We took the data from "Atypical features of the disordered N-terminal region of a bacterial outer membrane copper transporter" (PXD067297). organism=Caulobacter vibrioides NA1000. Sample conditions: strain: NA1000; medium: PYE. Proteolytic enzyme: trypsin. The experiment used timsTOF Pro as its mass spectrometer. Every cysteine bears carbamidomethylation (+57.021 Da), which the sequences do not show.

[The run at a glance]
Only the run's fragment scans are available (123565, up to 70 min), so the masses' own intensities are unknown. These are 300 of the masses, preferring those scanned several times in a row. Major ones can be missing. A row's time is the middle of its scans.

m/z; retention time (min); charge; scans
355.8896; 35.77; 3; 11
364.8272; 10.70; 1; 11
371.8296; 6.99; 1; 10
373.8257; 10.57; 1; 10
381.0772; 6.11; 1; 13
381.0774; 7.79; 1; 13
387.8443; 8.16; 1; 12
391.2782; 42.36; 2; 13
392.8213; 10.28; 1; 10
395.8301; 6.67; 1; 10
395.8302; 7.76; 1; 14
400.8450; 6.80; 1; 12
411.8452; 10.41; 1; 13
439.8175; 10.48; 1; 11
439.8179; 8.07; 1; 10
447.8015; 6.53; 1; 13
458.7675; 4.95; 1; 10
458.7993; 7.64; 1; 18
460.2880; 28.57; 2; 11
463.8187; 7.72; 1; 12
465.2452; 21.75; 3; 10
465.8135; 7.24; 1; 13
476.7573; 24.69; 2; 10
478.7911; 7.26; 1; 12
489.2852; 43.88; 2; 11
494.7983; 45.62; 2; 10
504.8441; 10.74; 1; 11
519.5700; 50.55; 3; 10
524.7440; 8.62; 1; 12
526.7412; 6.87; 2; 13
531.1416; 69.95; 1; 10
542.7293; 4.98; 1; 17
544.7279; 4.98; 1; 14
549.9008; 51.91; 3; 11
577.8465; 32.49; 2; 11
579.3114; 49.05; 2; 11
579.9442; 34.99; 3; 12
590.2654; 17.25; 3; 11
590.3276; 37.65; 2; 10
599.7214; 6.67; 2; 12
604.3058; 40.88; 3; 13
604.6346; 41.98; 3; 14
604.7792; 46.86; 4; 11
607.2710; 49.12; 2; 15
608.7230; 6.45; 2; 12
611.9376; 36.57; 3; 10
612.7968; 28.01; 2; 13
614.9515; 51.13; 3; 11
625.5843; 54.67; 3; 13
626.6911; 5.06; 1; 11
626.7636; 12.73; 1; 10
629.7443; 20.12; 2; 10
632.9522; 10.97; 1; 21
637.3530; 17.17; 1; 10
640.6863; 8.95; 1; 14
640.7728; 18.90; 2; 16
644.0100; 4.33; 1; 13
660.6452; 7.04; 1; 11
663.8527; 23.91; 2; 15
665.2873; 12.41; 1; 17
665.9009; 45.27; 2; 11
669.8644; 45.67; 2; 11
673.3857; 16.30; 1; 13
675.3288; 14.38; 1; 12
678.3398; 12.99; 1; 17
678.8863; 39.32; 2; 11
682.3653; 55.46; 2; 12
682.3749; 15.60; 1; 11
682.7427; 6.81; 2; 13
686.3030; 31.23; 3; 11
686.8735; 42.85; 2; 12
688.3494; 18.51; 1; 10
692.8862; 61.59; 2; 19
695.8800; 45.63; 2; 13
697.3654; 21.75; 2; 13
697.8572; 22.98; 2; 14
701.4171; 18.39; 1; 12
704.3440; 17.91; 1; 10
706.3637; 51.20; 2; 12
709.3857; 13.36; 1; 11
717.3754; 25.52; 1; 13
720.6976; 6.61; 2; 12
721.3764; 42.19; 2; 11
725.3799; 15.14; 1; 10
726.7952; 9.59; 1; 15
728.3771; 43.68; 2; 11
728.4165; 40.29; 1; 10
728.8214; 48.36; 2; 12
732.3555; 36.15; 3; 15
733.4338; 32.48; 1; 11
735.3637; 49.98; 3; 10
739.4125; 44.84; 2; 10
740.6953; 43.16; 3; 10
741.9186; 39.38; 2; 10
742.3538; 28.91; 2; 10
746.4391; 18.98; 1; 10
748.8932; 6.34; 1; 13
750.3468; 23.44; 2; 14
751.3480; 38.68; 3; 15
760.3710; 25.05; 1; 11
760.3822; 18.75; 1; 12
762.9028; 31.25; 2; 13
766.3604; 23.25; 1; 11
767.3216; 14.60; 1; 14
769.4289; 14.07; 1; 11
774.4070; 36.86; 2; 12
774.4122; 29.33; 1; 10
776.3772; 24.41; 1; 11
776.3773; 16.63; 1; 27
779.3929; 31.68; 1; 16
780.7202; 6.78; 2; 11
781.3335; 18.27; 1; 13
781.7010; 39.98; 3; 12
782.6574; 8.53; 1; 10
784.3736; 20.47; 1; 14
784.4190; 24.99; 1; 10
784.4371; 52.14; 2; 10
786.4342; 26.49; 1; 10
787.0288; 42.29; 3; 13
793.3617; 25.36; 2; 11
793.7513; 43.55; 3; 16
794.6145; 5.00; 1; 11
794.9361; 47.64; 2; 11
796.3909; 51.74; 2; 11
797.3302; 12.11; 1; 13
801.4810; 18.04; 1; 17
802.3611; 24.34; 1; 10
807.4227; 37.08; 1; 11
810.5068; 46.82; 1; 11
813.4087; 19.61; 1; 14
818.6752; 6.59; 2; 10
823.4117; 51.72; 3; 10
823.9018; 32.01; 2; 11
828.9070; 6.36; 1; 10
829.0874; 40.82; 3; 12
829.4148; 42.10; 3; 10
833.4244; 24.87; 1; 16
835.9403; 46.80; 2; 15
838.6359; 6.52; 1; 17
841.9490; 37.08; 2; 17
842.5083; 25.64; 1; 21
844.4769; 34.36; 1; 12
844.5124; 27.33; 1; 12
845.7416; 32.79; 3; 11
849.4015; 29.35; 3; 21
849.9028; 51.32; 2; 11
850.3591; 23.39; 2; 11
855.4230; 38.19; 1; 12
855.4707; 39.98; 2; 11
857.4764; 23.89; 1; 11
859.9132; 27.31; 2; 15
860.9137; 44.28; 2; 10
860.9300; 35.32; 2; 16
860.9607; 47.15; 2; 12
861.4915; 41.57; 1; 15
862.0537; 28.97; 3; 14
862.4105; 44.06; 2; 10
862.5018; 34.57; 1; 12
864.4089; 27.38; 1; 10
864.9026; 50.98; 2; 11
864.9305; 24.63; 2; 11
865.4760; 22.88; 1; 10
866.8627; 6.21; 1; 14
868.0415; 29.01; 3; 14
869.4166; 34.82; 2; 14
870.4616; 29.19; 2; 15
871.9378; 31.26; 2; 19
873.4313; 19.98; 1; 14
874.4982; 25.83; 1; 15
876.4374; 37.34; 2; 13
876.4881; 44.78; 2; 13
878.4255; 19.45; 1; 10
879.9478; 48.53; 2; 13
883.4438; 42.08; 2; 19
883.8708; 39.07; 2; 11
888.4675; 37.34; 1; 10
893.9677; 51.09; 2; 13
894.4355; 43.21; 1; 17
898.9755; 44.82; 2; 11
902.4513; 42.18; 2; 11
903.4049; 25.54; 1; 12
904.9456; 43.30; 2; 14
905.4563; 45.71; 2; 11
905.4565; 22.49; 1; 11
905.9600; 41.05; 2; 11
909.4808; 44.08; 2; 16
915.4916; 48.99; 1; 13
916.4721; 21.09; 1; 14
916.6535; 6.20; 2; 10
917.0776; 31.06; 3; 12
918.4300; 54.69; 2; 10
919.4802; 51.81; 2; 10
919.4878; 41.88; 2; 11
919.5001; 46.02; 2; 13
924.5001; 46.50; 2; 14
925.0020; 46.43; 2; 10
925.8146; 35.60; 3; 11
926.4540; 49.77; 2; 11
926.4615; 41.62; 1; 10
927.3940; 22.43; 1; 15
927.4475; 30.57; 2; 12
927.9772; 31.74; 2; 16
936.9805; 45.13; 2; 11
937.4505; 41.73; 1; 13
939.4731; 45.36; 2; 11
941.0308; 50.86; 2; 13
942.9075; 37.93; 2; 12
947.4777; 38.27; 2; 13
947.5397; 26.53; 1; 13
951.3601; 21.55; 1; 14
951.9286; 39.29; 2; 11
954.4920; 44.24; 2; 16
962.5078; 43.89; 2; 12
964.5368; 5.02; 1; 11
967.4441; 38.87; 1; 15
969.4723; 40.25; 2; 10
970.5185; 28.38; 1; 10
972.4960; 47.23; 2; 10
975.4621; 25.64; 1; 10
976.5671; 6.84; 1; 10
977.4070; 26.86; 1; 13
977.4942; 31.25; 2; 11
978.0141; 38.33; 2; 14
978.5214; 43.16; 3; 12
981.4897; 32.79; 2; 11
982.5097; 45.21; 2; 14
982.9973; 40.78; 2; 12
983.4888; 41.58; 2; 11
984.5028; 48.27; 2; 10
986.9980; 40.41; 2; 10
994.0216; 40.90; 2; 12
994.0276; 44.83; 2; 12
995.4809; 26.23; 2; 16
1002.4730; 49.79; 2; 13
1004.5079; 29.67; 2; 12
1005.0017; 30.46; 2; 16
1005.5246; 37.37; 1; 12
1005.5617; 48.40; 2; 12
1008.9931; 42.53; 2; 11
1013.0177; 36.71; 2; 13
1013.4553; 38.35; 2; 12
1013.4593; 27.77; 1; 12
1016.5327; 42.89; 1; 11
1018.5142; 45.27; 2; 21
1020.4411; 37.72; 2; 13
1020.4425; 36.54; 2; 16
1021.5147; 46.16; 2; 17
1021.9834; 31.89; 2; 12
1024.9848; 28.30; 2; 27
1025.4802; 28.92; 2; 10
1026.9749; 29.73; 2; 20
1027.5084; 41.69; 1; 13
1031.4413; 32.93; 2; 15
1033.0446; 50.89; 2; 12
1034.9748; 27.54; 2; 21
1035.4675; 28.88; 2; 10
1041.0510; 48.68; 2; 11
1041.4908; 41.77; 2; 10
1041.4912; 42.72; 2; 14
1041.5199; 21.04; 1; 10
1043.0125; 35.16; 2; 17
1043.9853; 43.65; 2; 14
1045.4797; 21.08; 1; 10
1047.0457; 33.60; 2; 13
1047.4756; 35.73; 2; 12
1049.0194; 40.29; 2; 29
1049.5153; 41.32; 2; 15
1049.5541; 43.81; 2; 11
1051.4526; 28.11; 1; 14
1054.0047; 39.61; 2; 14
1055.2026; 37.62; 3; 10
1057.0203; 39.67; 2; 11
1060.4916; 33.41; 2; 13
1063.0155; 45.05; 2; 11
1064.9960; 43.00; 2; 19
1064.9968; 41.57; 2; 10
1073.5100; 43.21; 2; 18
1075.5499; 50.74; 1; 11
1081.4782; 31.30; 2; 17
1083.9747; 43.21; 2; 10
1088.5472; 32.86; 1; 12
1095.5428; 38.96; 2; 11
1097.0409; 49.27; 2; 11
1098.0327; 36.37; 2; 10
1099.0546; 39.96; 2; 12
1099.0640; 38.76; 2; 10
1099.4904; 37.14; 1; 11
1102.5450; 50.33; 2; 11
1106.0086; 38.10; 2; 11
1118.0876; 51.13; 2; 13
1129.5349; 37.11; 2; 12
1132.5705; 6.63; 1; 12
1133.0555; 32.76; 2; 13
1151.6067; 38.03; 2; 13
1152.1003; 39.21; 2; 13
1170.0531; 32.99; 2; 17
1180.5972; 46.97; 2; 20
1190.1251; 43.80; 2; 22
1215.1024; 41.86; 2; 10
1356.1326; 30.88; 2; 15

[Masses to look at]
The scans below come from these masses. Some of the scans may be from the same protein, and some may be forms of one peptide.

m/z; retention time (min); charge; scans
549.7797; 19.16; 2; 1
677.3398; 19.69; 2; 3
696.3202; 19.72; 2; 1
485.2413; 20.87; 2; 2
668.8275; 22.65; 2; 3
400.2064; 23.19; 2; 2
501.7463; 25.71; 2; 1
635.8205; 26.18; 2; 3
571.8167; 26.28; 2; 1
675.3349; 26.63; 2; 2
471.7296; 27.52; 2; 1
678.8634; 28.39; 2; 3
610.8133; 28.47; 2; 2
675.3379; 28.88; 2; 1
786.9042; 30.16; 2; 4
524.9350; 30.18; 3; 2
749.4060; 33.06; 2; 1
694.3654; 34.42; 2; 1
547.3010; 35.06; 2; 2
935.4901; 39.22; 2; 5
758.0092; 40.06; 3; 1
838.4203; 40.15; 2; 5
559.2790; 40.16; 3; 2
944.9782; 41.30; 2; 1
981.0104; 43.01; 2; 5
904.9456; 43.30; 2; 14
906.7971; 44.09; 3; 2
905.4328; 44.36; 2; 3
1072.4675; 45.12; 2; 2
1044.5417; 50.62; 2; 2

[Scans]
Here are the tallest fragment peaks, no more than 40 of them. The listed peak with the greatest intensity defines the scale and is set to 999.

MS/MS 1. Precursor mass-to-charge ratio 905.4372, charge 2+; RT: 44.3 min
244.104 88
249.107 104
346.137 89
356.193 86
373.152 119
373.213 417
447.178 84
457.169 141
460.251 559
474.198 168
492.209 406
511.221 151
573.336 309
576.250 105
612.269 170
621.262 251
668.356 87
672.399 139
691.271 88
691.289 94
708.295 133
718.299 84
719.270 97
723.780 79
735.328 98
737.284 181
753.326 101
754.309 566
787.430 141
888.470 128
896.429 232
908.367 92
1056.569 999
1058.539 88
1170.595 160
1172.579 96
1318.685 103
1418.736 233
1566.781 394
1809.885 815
Best candidate: DQFTFN[Deamidated]PATDVISPTR
P(correct): 0.50
Also possible: DQFTFNPATDVISPTR isolated at M+1 (0.45)
The extra dalton could be deamidation or an isotope peak.
Peak assignments, taking the likeliest candidate: 356.19 y3-NH3, 373.15 b3-H2O, 460.25 y4, 474.20 b4-H2O, 492.21 b4, 511.22 int(FTFN[Deamidated]), 573.34 y5, 621.26 b5-H2O, 672.40 y6, 737.28 b6-NH3, 754.31 b6, 787.43 y7, 888.47 y8, 896.43 parent-H2O(2+), 1056.57 y10, 1566.78 y14

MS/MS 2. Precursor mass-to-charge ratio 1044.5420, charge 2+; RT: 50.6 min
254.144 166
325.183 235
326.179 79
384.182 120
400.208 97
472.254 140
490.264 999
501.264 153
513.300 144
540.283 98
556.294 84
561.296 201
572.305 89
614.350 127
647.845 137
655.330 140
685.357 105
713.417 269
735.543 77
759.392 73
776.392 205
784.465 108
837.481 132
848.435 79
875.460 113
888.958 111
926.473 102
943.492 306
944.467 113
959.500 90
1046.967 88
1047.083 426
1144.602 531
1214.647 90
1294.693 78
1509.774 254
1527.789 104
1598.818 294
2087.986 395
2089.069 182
Best candidate: LVSGGSLVACPATVGSAAPVGAF
P(correct): 0.90
Peak assignments: 490.26 y5, 501.26 b6, 561.30 y6, 614.35 b7, 713.42 b8, 776.39 y9, 875.46 y10, 926.47 b10-H2O, 1144.60 y13, 1294.69 b14-H2O, 1509.77 b17-H2O, 1527.79 b17, 1598.82 b18

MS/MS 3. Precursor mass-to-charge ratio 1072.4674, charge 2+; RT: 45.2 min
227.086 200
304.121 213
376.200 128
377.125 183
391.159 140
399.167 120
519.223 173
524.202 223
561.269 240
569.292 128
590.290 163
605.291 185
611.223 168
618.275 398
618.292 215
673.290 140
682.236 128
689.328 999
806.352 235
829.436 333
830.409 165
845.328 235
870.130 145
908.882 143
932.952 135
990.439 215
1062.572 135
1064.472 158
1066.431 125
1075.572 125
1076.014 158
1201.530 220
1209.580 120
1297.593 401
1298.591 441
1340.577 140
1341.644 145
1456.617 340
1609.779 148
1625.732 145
Best candidate: DQFQVADPNGQVFSSFDNE
P(correct): 0.99
Peak assignments: 377.13 y3, 391.16 b3, 519.22 b4, 524.20 y4, 611.22 y5, 618.29 b5, 689.33 b6, 845.33 y7, 1340.58 y12, 1625.73 y15

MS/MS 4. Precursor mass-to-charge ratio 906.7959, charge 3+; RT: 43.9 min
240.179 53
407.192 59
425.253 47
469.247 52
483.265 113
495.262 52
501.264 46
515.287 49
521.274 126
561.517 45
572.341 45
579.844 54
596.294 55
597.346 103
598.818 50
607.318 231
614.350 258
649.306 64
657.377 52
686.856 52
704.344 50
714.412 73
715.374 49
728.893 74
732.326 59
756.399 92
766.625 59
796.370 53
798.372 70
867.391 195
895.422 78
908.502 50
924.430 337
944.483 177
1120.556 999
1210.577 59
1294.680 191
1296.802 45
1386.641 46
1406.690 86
Relative to scan 2, this peptide measures about 630.30 Da heavier. The peaks in common include that scan's b6 and b7. Shifted by that mass: that scan's y5 to 1120.56 (y10 here), y9 to 1406.69 (y14 here).
Best candidate: LVSGGSLVACPATVGSAAPVGAFSCQVR
P(correct): 0.90
Peak assignments: 483.27 b6-H2O, 501.26 b6, 596.29 y11(2+), 614.35 b7, 649.31 y5, 796.37 y6, 924.43 y8, 944.48 b10, 1120.56 y10, 1294.68 b14-H2O, 1406.69 y14

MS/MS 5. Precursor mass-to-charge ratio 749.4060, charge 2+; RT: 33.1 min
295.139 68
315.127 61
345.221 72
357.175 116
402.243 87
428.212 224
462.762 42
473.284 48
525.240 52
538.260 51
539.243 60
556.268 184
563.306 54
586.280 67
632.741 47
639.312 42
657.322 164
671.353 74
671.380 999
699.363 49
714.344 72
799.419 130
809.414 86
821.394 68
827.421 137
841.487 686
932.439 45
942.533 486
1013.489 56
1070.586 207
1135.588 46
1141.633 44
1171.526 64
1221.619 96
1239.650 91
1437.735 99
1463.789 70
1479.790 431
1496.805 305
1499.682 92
Best candidate: GALDAQTGLPTAGLGR
P(correct): 0.99
Peak assignments: 315.13 int(DAQ), 345.22 y3, 357.18 b4, 402.24 y4, 428.21 b5, 462.76 y10-H2O(2+), 473.28 y5, 538.26 b6-H2O, 539.24 b6-NH3, 556.27 b6, 639.31 b7-H2O, 657.32 b7, 671.38 y7, 714.34 b8, 809.41 b9-H2O, 827.42 b9, 841.49 y9, 942.53 y10, 1070.59 y11, 1135.59 b13-H2O, 1141.63 y12

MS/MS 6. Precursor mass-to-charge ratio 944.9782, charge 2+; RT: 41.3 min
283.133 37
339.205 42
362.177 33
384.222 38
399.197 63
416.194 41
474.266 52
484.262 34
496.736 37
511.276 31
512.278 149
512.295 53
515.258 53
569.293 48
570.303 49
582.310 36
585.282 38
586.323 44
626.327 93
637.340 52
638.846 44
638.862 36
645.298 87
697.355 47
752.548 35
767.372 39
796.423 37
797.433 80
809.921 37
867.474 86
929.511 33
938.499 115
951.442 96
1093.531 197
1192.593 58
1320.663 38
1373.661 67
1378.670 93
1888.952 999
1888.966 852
Best candidate: AGAAGALGGAVAAGQEYIEGR
P(correct): 0.99
Peak assignments: 399.20 b6, 474.27 y4, 512.28 b7, 569.29 b8, 626.33 b9, 637.34 y5, 697.36 b10, 796.42 b11, 809.92 y17(2+), 867.47 b12, 938.50 b13, 951.44 y8, 1093.53 y10, 1192.59 y11, 1320.66 y13, 1888.95 parent

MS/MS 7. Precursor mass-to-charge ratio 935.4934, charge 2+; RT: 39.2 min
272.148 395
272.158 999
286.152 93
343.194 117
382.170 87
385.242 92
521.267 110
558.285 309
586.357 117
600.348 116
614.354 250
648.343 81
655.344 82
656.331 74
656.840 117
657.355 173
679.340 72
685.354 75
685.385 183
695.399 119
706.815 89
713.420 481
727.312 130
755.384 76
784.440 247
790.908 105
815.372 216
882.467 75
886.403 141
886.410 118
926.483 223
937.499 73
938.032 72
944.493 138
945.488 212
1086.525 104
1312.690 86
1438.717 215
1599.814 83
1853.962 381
Compared with scan 2, this peptide measures about 218.10 Da lighter. Shared peaks include that scan's b7 and b8. Shifted by that mass: that scan's y6 to 343.19 (y4 here), y9 to 558.29 (y7 here), y10 to 657.36 (y8 here).
Best candidate: LVSGGSLVACPATVGSAAPVG
P(correct): 0.90
Peak assignments: 272.16 y3, 343.19 y4, 558.29 y7, 586.36 a7, 614.35 b7, 657.36 y8, 695.40 b8-H2O, 713.42 b8, 926.48 y11, 944.49 b10, 1086.53 y12, 1312.69 b14, 1438.72 b16-H2O

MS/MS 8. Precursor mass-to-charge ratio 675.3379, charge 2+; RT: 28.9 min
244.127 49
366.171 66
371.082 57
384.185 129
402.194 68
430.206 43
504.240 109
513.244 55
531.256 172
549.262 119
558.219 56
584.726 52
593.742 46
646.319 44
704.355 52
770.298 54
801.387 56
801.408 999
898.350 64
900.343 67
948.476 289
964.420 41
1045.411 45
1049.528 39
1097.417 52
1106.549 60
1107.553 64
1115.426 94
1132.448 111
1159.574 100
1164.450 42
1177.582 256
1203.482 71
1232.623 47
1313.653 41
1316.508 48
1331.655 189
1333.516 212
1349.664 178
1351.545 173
Best candidate: TAAGTFPSIAERE
P(correct): 0.99
Peak assignments: 244.13 b3, 384.19 b5-H2O, 402.19 b5, 504.24 y4, 531.26 b6-H2O, 549.26 b6, 646.32 b7, 704.36 y6, 801.41 y7, 948.48 y8, 1049.53 y9, 1106.55 y10, 1107.55 y10+i, 1159.57 y11-H2O, 1177.58 y11, 1349.66 parent

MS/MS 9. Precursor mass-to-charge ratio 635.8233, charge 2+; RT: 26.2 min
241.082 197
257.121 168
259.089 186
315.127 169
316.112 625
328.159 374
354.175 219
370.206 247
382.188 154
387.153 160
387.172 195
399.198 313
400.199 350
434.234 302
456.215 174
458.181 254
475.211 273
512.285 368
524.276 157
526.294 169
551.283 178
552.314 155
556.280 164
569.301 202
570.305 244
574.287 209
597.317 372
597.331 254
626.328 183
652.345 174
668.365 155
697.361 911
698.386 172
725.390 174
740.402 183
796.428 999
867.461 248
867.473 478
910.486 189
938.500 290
Relative to scan 6, the neutral mass is about 618.31 Da lighter. Recurring here: that scan's b6, b7, b8, b9, b10, b11, b12 and b13. Shifted by that mass: scan 6's y10 to 475.21 (y5 here), y11 to 574.29 (y6 here).
Best candidate: AGAAGALGGAVAAGQE
P(correct): 0.99
Peak assignments: 257.12 int(AGQ), 259.09 y2-NH3, 315.13 y3-H2O, 316.11 y3-NH3, 328.16 b5, 387.15 y4-NH3, 399.20 b6, 458.18 y5-NH3, 475.21 y5, 512.29 b7, 551.28 b8-H2O, 556.28 y6-H2O, 569.30 b8, 574.29 y6, 626.33 b9, 697.36 b10, 796.43 b11, 867.47 b12, 938.50 b13

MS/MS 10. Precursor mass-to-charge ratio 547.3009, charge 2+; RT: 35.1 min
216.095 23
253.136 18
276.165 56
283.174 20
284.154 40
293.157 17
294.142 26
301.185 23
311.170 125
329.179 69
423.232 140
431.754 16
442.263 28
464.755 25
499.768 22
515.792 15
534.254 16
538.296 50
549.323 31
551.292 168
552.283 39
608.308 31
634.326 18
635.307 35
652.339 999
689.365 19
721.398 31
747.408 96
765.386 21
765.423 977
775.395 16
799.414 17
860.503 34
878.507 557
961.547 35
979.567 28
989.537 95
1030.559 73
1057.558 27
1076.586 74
Best candidate: NTLLTQFTR
P(correct): 0.99
Peak assignments: 216.10 b2, 276.17 y2, 301.19 a3, 311.17 b3-H2O, 329.18 b3, 423.23 y3, 442.26 b4, 538.30 parent-H2O(2+), 551.29 y4, 634.33 y5-H2O, 635.31 y5-NH3, 652.34 y5, 747.41 y6-H2O, 765.42 y6, 860.50 y7-H2O, 878.51 y7, 961.55 y8-H2O, 979.57 y8

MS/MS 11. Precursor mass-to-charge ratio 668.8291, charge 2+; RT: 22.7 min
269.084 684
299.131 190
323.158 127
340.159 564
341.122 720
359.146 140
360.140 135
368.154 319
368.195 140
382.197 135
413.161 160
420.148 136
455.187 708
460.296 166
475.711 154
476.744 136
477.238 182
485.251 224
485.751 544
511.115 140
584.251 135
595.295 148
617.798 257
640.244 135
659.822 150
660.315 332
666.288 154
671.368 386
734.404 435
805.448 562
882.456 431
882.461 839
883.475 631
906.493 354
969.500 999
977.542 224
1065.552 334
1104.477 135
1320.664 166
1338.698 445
Best candidate: N[Ammonia-loss]NGVSPNPDAVAAK
P(correct): 0.20
Also possible: NN[Ammonia-loss]GVSPNPDAVAAK (0.20); something else (0.60)
Same sequence; the site is what is uncertain.
Peak assignments, taking the likeliest candidate: 269.08 b3, 299.13 int(SPN), 340.16 a4, 368.15 b4, 455.19 b5, 476.74 y10-NH3(2+), 485.25 y10(2+), 659.82 parent-H2O(2+), 660.32 parent-NH3(2+), 666.29 b7, 671.37 y7, 882.46 y9, 969.50 y10

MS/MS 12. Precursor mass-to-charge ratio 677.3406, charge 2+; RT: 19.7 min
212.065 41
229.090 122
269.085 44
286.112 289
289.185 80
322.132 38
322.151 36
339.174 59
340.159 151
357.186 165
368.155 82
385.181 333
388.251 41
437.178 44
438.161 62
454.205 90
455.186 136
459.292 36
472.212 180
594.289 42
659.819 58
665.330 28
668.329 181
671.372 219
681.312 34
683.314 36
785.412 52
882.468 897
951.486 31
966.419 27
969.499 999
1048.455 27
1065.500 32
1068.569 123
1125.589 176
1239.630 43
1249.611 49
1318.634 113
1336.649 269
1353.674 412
Best candidate: NNGVSPNPDAVAAK
P(correct): 0.99
Peak assignments: 212.07 b2-NH3, 229.09 b2, 269.09 b3-NH3, 286.11 b3, 289.19 y3, 357.19 a4, 368.16 b4-NH3, 385.18 b4, 388.25 y4, 454.21 b5-H2O, 455.19 b5-NH3, 459.29 y5, 472.21 b5, 594.29 int(PNPDAV), 668.33 parent-H2O(2+), 671.37 y7, 683.31 b7, 785.41 y8, 882.47 y9, 951.49 y10-H2O, 966.42 b10, 969.50 y10, 1048.46 b11-NH3, 1065.50 b11, 1068.57 y11, 1125.59 y12, 1239.63 y13, 1353.67 parent

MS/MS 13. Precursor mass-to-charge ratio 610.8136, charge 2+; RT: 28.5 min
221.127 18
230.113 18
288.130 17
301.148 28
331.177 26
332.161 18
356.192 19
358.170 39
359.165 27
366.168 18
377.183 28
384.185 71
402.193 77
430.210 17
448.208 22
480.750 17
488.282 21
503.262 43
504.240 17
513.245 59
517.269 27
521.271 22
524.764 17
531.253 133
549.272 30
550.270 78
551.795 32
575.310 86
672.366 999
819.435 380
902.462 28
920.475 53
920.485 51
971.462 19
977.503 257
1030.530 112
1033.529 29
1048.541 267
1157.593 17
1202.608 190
Relative to scan 8, the neutral mass is about 129.05 Da lighter. The peaks in common include scan 8's b5 and b6. Shifted by that mass: that scan's y6 to 575.31 (y5 here), y7 to 672.37 (y6 here), y8 to 819.44 (y7 here), y9 to 920.49 (y8 here), y10 to 977.50 (y9 here).
Best candidate: TAAGTFPSIAER
P(correct): 0.99
Peak assignments: 230.11 int(AGT), 301.15 b4, 332.16 int(FPS), 358.17 y3-NH3, 377.18 int(AGTF), 384.19 b5-H2O, 402.19 b5, 488.28 y4, 521.27 a6, 531.25 b6-H2O, 549.27 b6, 575.31 y5, 672.37 y6, 819.44 y7, 902.46 y8-H2O, 920.49 y8, 977.50 y9, 1030.53 y10-H2O, 1048.54 y10

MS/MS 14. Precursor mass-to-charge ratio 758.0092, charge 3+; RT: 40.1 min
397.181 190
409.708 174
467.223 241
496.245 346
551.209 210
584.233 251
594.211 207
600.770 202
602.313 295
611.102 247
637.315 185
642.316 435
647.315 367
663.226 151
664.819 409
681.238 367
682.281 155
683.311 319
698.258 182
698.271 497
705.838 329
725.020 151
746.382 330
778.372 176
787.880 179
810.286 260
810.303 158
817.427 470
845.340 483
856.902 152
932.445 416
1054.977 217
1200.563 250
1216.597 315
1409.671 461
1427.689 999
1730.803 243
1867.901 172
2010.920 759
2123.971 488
Against scan 3, the neutral mass is about 128.09 Da heavier. Shifted by that mass: that scan's b4 to 647.32 (b5 here), b5 to 746.38 (b6 here), b6 to 817.43 (b7 here).
Best candidate: KDQFQVADPNGQVFSSFDNE
P(correct): 0.90
Peak assignments: 397.18 int(PNGQ), 594.21 y5-NH3, 647.32 b5, 664.82 b12(2+), 681.24 y6-NH3, 698.26 y6, 705.84 b13-NH3(2+), 746.38 b6, 787.88 b14(2+), 817.43 b7, 932.45 b8, 1200.56 b11, 1409.67 b13-H2O, 1427.69 b13, 1730.80 b16-H2O, 2010.92 b18

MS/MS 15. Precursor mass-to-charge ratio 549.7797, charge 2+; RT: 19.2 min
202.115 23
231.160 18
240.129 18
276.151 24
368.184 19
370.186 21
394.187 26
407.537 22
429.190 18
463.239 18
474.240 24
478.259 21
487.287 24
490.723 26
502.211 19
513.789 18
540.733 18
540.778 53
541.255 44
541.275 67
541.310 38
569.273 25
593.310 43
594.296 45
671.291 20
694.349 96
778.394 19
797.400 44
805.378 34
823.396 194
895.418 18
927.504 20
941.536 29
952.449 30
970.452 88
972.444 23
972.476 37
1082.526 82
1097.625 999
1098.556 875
Best candidate: KFQ[Deamidated]TGGGFAGK
P(correct): 0.99
Peak assignments: 240.13 y5(2+), 540.78 parent-H2O(2+), 541.28 parent-NH3(2+), 593.31 y7, 694.35 y8, 805.38 y9-H2O, 823.40 y9, 895.42 b9, 952.45 b10, 970.45 y10, 1098.56 parent

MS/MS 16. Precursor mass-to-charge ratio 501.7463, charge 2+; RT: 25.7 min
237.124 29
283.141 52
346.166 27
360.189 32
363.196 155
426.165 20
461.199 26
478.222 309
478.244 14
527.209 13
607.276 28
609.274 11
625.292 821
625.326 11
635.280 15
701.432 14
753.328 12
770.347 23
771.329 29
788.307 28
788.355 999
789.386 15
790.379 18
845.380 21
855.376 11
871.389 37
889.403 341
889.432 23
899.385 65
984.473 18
Best candidate: LTYFDTSR
P(correct): 0.99
Peak assignments: 360.19 b3-H2O, 363.20 y3, 426.17 int(YFD), 461.20 y4-NH3, 478.22 y4, 527.21 int(TYFD), 607.28 y5-H2O, 625.29 y5, 770.35 y6-H2O, 771.33 y6-NH3, 788.36 y6, 871.39 y7-H2O, 889.40 y7

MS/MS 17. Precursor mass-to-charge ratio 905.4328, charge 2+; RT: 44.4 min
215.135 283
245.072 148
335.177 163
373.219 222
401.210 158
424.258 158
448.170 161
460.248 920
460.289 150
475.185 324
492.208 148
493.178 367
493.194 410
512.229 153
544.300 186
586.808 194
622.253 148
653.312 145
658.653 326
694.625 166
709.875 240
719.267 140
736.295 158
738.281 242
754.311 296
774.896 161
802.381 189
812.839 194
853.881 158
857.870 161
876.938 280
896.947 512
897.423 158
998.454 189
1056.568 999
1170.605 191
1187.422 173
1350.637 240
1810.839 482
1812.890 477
Best candidate: DQ[Deamidated]FTFNPATDVISPTR
P(correct): 0.85
Also possible: something else (0.15)
Peak assignments: 245.07 b2, 373.22 y3, 460.25 y4, 475.19 b4-H2O, 493.19 b4, 622.25 b5-H2O, 709.88 y13(2+), 736.30 b6-H2O, 754.31 b6, 774.90 y14-NH3(2+), 1056.57 y10, 1170.61 y11, 1350.64 b12

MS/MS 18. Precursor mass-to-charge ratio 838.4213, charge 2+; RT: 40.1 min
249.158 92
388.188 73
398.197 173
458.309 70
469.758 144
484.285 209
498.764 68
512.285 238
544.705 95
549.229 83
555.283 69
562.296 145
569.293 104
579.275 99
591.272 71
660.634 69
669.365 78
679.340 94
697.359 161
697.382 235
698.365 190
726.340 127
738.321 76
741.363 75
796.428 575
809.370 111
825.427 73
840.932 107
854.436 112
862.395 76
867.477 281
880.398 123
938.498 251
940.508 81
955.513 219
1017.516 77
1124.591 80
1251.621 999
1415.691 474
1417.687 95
Compared with scan 6, this peptide measures about 213.11 Da lighter. The peaks in common include scan 6's b7, b8, b10, b11, b12 and b13. Moved by the same mass: that scan's y8 to 738.32 (y6 here), y10 to 880.40 (y8 here).
Best candidate: AGAAGALGGAVAAGQEYIE
P(correct): 0.90
Peak assignments: 484.29 a7, 512.29 b7, 569.29 b8, 669.37 a10, 679.34 b10-H2O, 697.36 b10, 738.32 y6, 796.43 b11, 809.37 y7, 862.40 y8-H2O, 867.48 b12, 880.40 y8, 938.50 b13, 1415.69 b17

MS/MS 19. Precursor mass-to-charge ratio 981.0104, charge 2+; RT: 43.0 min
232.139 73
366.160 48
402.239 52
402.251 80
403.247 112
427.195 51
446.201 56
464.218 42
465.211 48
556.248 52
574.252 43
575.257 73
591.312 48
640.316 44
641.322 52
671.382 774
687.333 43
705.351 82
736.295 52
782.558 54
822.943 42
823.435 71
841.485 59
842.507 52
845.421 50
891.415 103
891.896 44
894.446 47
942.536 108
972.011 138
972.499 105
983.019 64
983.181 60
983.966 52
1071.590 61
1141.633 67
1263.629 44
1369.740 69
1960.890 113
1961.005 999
Compared with scan 5, this peptide measures about 463.21 Da heavier. The peaks in common include that scan's y4, y7, y9, y10 and y12. Shifted by that mass: that scan's b5 to 891.42 (b10 here).
Best candidate: GGTTFGALDAQTGLPTAGLGR
P(correct): 0.99
Peak assignments: 232.14 y2, 402.25 y4, 446.20 b5-H2O, 464.22 b5, 574.25 b7-H2O, 671.38 y7, 687.33 b8-H2O, 705.35 b8, 822.94 y17(2+), 841.49 y9, 891.42 b10, 942.54 y10, 972.01 parent-H2O(2+), 972.50 parent-NH3(2+), 1141.63 y12, 1369.74 y14, 1961.01 parent

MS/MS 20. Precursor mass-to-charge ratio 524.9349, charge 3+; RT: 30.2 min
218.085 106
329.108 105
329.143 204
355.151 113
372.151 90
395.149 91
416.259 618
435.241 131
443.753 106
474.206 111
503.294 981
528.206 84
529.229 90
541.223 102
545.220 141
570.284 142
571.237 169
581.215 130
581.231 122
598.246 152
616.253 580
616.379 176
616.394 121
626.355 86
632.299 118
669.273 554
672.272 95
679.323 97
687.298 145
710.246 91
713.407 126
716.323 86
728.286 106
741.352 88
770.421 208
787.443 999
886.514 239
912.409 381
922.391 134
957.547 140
Best candidate: SEVDNAAVGNLSGIAR
P(correct): 0.90
Peak assignments: 372.15 int(DNAA), 416.26 y4, 435.24 y9-NH3(2+), 443.75 y9(2+), 503.29 y5, 545.22 b5, 598.25 b6-H2O, 616.25 b6, 616.38 y6, 669.27 b7-H2O, 687.30 b7, 713.41 y7-NH3, 770.42 y8-NH3, 787.44 y8, 886.51 y9, 957.55 y10

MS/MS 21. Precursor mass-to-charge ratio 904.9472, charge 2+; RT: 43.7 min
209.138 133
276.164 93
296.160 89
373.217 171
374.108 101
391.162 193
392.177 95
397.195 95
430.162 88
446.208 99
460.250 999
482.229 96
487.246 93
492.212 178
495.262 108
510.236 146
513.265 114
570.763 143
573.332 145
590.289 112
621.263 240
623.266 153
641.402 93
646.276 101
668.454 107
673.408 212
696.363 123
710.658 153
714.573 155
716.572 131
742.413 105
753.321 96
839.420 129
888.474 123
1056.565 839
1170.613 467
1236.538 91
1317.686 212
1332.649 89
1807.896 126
Against scan 17, this peptide measures about 0.97 Da lighter. The peaks in common include scan 17's y3, y4, y10 and y11. Moved by the same mass: scan 17's b4 to 492.21.
Best candidate: DQFTFNPATDVISPTR
P(correct): 0.99
Peak assignments: 276.16 y2, 373.22 y3, 391.16 b3, 460.25 y4, 492.21 b4, 510.24 int(FTFN), 573.33 y5, 621.26 b5-H2O, 753.32 b6, 888.47 y8, 1056.57 y10, 1170.61 y11, 1236.54 b11, 1317.69 y12

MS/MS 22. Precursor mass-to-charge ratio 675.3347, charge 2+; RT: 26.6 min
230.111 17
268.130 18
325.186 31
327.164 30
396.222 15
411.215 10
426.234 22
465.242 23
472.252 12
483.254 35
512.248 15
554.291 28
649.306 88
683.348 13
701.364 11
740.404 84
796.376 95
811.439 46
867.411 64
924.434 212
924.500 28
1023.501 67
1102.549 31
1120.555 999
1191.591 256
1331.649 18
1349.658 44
Compared with scan 4, this peptide measures about 1368.71 Da lighter. Recurring here: that scan's y5, y6, y8 and y10.
Best candidate: SAAPVGAFSCQVR
P(correct): 0.99
Peak assignments: 230.11 b3, 325.19 int(APVG), 327.16 b4, 426.23 b5, 465.24 b6-H2O, 472.25 int(PVGAF), 483.25 b6, 512.25 y9(2+), 554.29 b7, 649.31 y5, 683.35 b8-H2O, 701.36 b8, 796.38 y6, 867.41 y7, 924.43 y8, 1023.50 y9, 1102.55 y10-H2O, 1120.56 y10, 1191.59 y11, 1349.66 parent

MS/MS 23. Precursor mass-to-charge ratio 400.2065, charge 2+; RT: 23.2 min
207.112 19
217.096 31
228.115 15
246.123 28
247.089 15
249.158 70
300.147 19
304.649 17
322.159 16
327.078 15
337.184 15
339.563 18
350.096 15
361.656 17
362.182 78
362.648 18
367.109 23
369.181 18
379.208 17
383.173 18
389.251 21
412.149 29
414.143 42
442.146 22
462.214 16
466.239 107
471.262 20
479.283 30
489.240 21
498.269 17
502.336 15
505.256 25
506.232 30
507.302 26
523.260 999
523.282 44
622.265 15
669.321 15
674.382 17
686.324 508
Best candidate: LYGSFGR
P(correct): 0.99
Peak assignments: 249.16 a2, 362.18 y3-NH3, 379.21 y3, 466.24 y4, 505.26 y5-H2O, 506.23 y5-NH3, 523.26 y5, 686.32 y6

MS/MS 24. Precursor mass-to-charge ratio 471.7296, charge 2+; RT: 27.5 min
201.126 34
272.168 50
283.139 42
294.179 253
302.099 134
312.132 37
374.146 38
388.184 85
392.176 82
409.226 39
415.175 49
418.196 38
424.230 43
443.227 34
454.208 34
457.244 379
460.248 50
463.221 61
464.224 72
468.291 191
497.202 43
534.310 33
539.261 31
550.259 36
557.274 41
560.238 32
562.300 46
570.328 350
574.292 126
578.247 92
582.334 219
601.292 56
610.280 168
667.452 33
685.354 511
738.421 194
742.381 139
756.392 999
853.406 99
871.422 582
Best candidate: ADADLYFK
P(correct): 0.99
Peak assignments: 294.18 y2, 302.10 int(DAD), 457.24 y3, 463.22 parent-NH3(2+), 570.33 y4, 685.35 y5, 756.39 y6, 853.41 y7-H2O, 871.42 y7

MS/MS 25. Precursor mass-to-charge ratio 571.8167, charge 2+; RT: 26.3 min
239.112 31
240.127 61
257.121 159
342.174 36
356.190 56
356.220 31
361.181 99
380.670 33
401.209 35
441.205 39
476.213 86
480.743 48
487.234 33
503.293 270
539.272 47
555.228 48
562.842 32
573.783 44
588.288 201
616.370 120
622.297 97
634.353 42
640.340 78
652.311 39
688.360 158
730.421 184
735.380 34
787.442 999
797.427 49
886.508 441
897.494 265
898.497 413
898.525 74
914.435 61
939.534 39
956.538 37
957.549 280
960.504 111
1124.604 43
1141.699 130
Relative to scan 20, this peptide measures about 430.16 Da lighter. The peaks in common include scan 20's y5, y6, y8, y9 and y10.
Best candidate: NAAVGNLSGIAR
P(correct): 0.99
Peak assignments: 239.11 b3-H2O, 257.12 b3, 342.17 int(AVGN), 356.19 b4, 503.29 y5, 616.37 y6, 640.34 b7, 730.42 y7, 787.44 y8, 886.51 y9, 897.49 b10, 939.53 y10-H2O, 957.55 y10

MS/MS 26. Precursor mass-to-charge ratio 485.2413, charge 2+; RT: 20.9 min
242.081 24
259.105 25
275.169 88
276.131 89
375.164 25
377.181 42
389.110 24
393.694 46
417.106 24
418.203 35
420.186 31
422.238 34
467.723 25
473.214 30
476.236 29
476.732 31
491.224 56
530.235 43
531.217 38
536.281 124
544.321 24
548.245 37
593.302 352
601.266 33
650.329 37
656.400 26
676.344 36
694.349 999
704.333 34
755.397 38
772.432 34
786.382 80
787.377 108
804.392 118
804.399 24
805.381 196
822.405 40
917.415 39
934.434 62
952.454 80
Best candidate: FQTGGGFAGK
P(correct): 0.99
Peak assignments: 259.11 b2-NH3, 275.17 y3, 276.13 b2, 377.18 b3, 422.24 y4, 473.21 b5-H2O, 476.24 parent-H2O(2+), 476.73 parent-NH3(2+), 491.22 b5, 530.24 b6-H2O, 531.22 b6-NH3, 536.28 y6, 548.25 b6, 593.30 y7, 676.34 y8-H2O, 694.35 y8, 804.40 y9-H2O, 805.38 y9-NH3, 822.41 y9

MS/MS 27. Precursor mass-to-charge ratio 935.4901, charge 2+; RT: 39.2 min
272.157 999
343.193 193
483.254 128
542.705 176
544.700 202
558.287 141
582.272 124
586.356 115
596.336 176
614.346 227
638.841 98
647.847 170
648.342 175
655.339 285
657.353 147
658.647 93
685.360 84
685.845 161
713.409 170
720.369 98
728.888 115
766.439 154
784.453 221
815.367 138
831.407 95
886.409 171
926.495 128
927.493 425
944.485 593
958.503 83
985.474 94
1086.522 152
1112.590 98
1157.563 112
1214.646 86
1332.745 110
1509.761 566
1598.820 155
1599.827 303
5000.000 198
The same precursor as scan 7 and at about the same time. The peaks in common include that scan's b8, b10, y3, y4, y7, y8, y11 and y12.
Best candidate: LVSGGSLVACPATVGSAAPVG
P(correct): 0.90
Peak assignments: 272.16 y3, 343.19 y4, 483.25 b6-H2O, 558.29 y7, 586.36 a7, 596.34 b7-H2O, 614.35 b7, 657.35 y8, 713.41 b8, 766.44 b9-H2O, 784.45 b9, 926.50 y11, 944.49 b10, 1086.52 y12, 1112.59 b12, 1157.56 y13, 1509.76 b17-H2O, 1598.82 b18

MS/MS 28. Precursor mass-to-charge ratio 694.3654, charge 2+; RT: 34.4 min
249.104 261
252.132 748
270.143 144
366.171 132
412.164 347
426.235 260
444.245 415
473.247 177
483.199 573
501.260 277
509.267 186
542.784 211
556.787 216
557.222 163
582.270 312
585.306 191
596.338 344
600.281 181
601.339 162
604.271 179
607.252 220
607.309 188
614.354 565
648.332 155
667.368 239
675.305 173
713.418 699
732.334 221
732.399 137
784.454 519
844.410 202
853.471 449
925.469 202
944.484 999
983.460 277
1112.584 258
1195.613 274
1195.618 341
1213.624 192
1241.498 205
Against scan 27, the neutral mass is about 482.25 Da lighter. The peaks in common include that scan's b7, b8, b9, b10 and b12. Moved by the same mass: that scan's y11 to 444.25 (y5 here), y12 to 604.27 (y6 here), y13 to 675.31 (y7 here).
Best candidate: LVSGGSLVACPATVG
P(correct): 0.99
Peak assignments: 252.13 int(PAT-H2O), 270.14 int(PAT), 426.24 y5-H2O, 444.25 y5, 501.26 b6, 596.34 b7-H2O, 604.27 y6, 614.35 b7, 675.31 y7, 713.42 b8, 784.45 b9, 944.48 b10, 1112.58 b12, 1195.61 b13-H2O, 1213.62 b13

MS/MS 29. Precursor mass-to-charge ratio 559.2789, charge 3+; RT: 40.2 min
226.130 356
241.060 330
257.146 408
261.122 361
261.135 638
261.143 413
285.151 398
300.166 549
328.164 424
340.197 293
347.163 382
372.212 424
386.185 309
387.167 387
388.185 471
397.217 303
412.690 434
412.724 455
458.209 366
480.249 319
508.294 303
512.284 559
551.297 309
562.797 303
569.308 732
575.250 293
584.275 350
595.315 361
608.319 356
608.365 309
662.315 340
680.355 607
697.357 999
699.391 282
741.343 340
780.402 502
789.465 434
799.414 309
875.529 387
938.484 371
Compared with scan 6, the neutral mass is about 213.13 Da lighter. Recurring here: scan 6's b7 and b10. Moved by the same mass: scan 6's y4 to 261.14 (y2 here).
Best candidate: AGAAGALGGAVAAGQEYIE
P(correct): 0.75
Also possible: something else (0.25)
Peak assignments: 261.14 y2, 300.17 a5, 328.16 b5, 512.28 b7, 551.30 b8-H2O, 569.31 b8, 608.32 b9-H2O, 697.36 b10

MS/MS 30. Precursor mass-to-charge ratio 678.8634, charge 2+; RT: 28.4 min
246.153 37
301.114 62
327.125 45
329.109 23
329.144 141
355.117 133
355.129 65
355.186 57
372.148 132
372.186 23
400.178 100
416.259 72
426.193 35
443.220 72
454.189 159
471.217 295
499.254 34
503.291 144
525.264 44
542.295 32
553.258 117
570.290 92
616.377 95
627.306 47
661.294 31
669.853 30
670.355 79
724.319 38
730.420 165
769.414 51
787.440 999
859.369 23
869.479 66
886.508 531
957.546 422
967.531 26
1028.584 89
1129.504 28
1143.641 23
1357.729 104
Compared with scan 25, this peptide measures about 214.09 Da heavier. The peaks in common include that scan's y5, y6, y7, y8, y9 and y10. Moved by the same mass: that scan's b3 to 471.22 (b5 here), b4 to 570.29 (b6 here).
Best candidate: VDNAAVGNLSGIAR
P(correct): 0.99
Peak assignments: 246.15 y2, 301.11 int(DNA), 329.14 b3, 372.15 int(DNAA), 372.19 a4, 400.18 b4, 416.26 y4, 443.22 a5, 454.19 b5-NH3, 471.22 b5, 503.29 y5, 542.30 a6, 553.26 b6-NH3, 570.29 b6, 616.38 y6, 627.31 b7, 669.85 parent-H2O(2+), 670.36 parent-NH3(2+), 724.32 b8-NH3, 730.42 y7, 787.44 y8, 869.48 y9-NH3, 886.51 y9, 957.55 y10, 1028.58 y11

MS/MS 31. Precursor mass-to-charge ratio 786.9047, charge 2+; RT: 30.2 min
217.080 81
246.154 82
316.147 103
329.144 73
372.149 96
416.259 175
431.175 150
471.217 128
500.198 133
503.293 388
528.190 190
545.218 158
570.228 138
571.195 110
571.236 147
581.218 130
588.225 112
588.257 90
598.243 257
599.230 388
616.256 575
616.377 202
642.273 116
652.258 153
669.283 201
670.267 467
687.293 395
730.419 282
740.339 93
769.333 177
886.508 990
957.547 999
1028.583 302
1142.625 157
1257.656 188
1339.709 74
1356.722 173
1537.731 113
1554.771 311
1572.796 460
The same neutral mass as scan 20, at another charge and at about the same time. Shared peaks include that scan's b5, b6, b7, y4, y5, y6, y9 and y10.
Best candidate: SEVDNAAVGNLSGIAR
P(correct): 0.99
Peak assignments: 217.08 b2, 246.15 y2, 316.15 b3, 329.14 int(VDN), 372.15 int(DNAA), 416.26 y4, 431.18 b4, 503.29 y5, 528.19 b5-NH3, 545.22 b5, 588.26 a6, 598.24 b6-H2O, 599.23 b6-NH3, 616.26 b6, 616.38 y6, 669.28 b7-H2O, 670.27 b7-NH3, 687.29 b7, 730.42 y7, 769.33 b8-NH3, 886.51 y9, 957.55 y10, 1028.58 y11, 1142.63 y12, 1257.66 y13, 1356.72 y14, 1572.80 parent

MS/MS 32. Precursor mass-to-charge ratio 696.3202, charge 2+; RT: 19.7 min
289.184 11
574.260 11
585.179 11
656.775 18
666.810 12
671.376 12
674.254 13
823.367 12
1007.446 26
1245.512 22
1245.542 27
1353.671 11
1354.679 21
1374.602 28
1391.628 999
Best candidate: NNGVSPNPDAVAAK + a potassium ion in place of a proton (+37.956 Da) (site open)
P(correct): 0.40
Also possible: something else (0.60)
Peak assignments: 289.18 y3, 823.37 y8, 1007.45 y10, 1245.51 b13, 1391.63 parent

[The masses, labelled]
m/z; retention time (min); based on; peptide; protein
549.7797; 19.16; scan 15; KFQ[Deamidated]TGGGFAGK; OAR protein (A0A0H3C6X0)
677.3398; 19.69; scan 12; NNGVSPNPDAVAAK; OAR protein (A0A0H3C6X0)
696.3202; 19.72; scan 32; NNGVSPNPDAVAAK plus a potassium ion in place of a proton (+37.956 Da), site not determined (only a guess); OAR protein (A0A0H3C6X0), if the peptide is right
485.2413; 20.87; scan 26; FQTGGGFAGK; OAR protein (A0A0H3C6X0)
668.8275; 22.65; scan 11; N[Ammonia-loss]NGVSPNPDAVAAK (only a guess); OAR protein (A0A0H3C6X0), if the peptide is right
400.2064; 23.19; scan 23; LYGSFGR; OAR protein (A0A0H3C6X0)
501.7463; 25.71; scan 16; LTYFDTSR; OAR protein (A0A0H3C6X0)
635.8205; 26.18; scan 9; AGAAGALGGAVAAGQE; OAR protein (A0A0H3C6X0)
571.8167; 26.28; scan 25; NAAVGNLSGIAR; OAR protein (A0A0H3C6X0)
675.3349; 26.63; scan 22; SAAPVGAFSCQVR; OAR protein (A0A0H3C6X0)
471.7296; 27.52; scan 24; ADADLYFK; OAR protein (A0A0H3C6X0)
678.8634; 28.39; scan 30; VDNAAVGNLSGIAR; OAR protein (A0A0H3C6X0)
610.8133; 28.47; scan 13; TAAGTFPSIAER; OAR protein (A0A0H3C6X0)
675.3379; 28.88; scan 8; TAAGTFPSIAERE; OAR protein (A0A0H3C6X0)
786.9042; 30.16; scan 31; SEVDNAAVGNLSGIAR; OAR protein (A0A0H3C6X0)
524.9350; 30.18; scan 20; SEVDNAAVGNLSGIAR; OAR protein (A0A0H3C6X0)
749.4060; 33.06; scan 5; GALDAQTGLPTAGLGR; OAR protein (A0A0H3C6X0)
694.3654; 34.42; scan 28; LVSGGSLVACPATVG; OAR protein (A0A0H3C6X0)
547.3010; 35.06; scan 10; NTLLTQFTR; OAR protein (A0A0H3C6X0)
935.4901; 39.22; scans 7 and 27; LVSGGSLVACPATVGSAAPVG; OAR protein (A0A0H3C6X0)
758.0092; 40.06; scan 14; KDQFQVADPNGQVFSSFDNE; OAR protein (A0A0H3C6X0)
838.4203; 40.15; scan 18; AGAAGALGGAVAAGQEYIE; OAR protein (A0A0H3C6X0)
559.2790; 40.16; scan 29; AGAAGALGGAVAAGQEYIE (uncertain); OAR protein (A0A0H3C6X0), if the peptide is right
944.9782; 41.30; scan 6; AGAAGALGGAVAAGQEYIEGR; OAR protein (A0A0H3C6X0)
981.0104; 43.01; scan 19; GGTTFGALDAQTGLPTAGLGR; OAR protein (A0A0H3C6X0)
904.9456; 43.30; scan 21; DQFTFNPATDVISPTR; OAR protein (A0A0H3C6X0)
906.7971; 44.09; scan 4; LVSGGSLVACPATVGSAAPVGAFSCQVR; OAR protein (A0A0H3C6X0)
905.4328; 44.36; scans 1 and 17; DQ[Deamidated]FTFNPATDVISPTR; OAR protein (A0A0H3C6X0)
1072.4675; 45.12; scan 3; DQFQVADPNGQVFSSFDNE; OAR protein (A0A0H3C6X0)
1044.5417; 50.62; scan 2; LVSGGSLVACPATVGSAAPVGAF; OAR protein (A0A0H3C6X0)

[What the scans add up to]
- Scans 1, 2, 3, 4, 5, 6, 7, 8, 9, 10, 12, 13, 14, 15, 16, 17, 18, 19, 20, 21, 22, 23, 24, 25, 26, 27, 28, 30 and 31: 25 peptides of OAR protein (CCNA_00974, A0A0H3C6X0). These scans cover residues 368-375, 380-395, 429-444, 461-473, 477-484, 499-507, 519-550, 574-593, 612-618 and 647-709 of its 1055 residues. Scans 11, 29 and 32 may belong here too.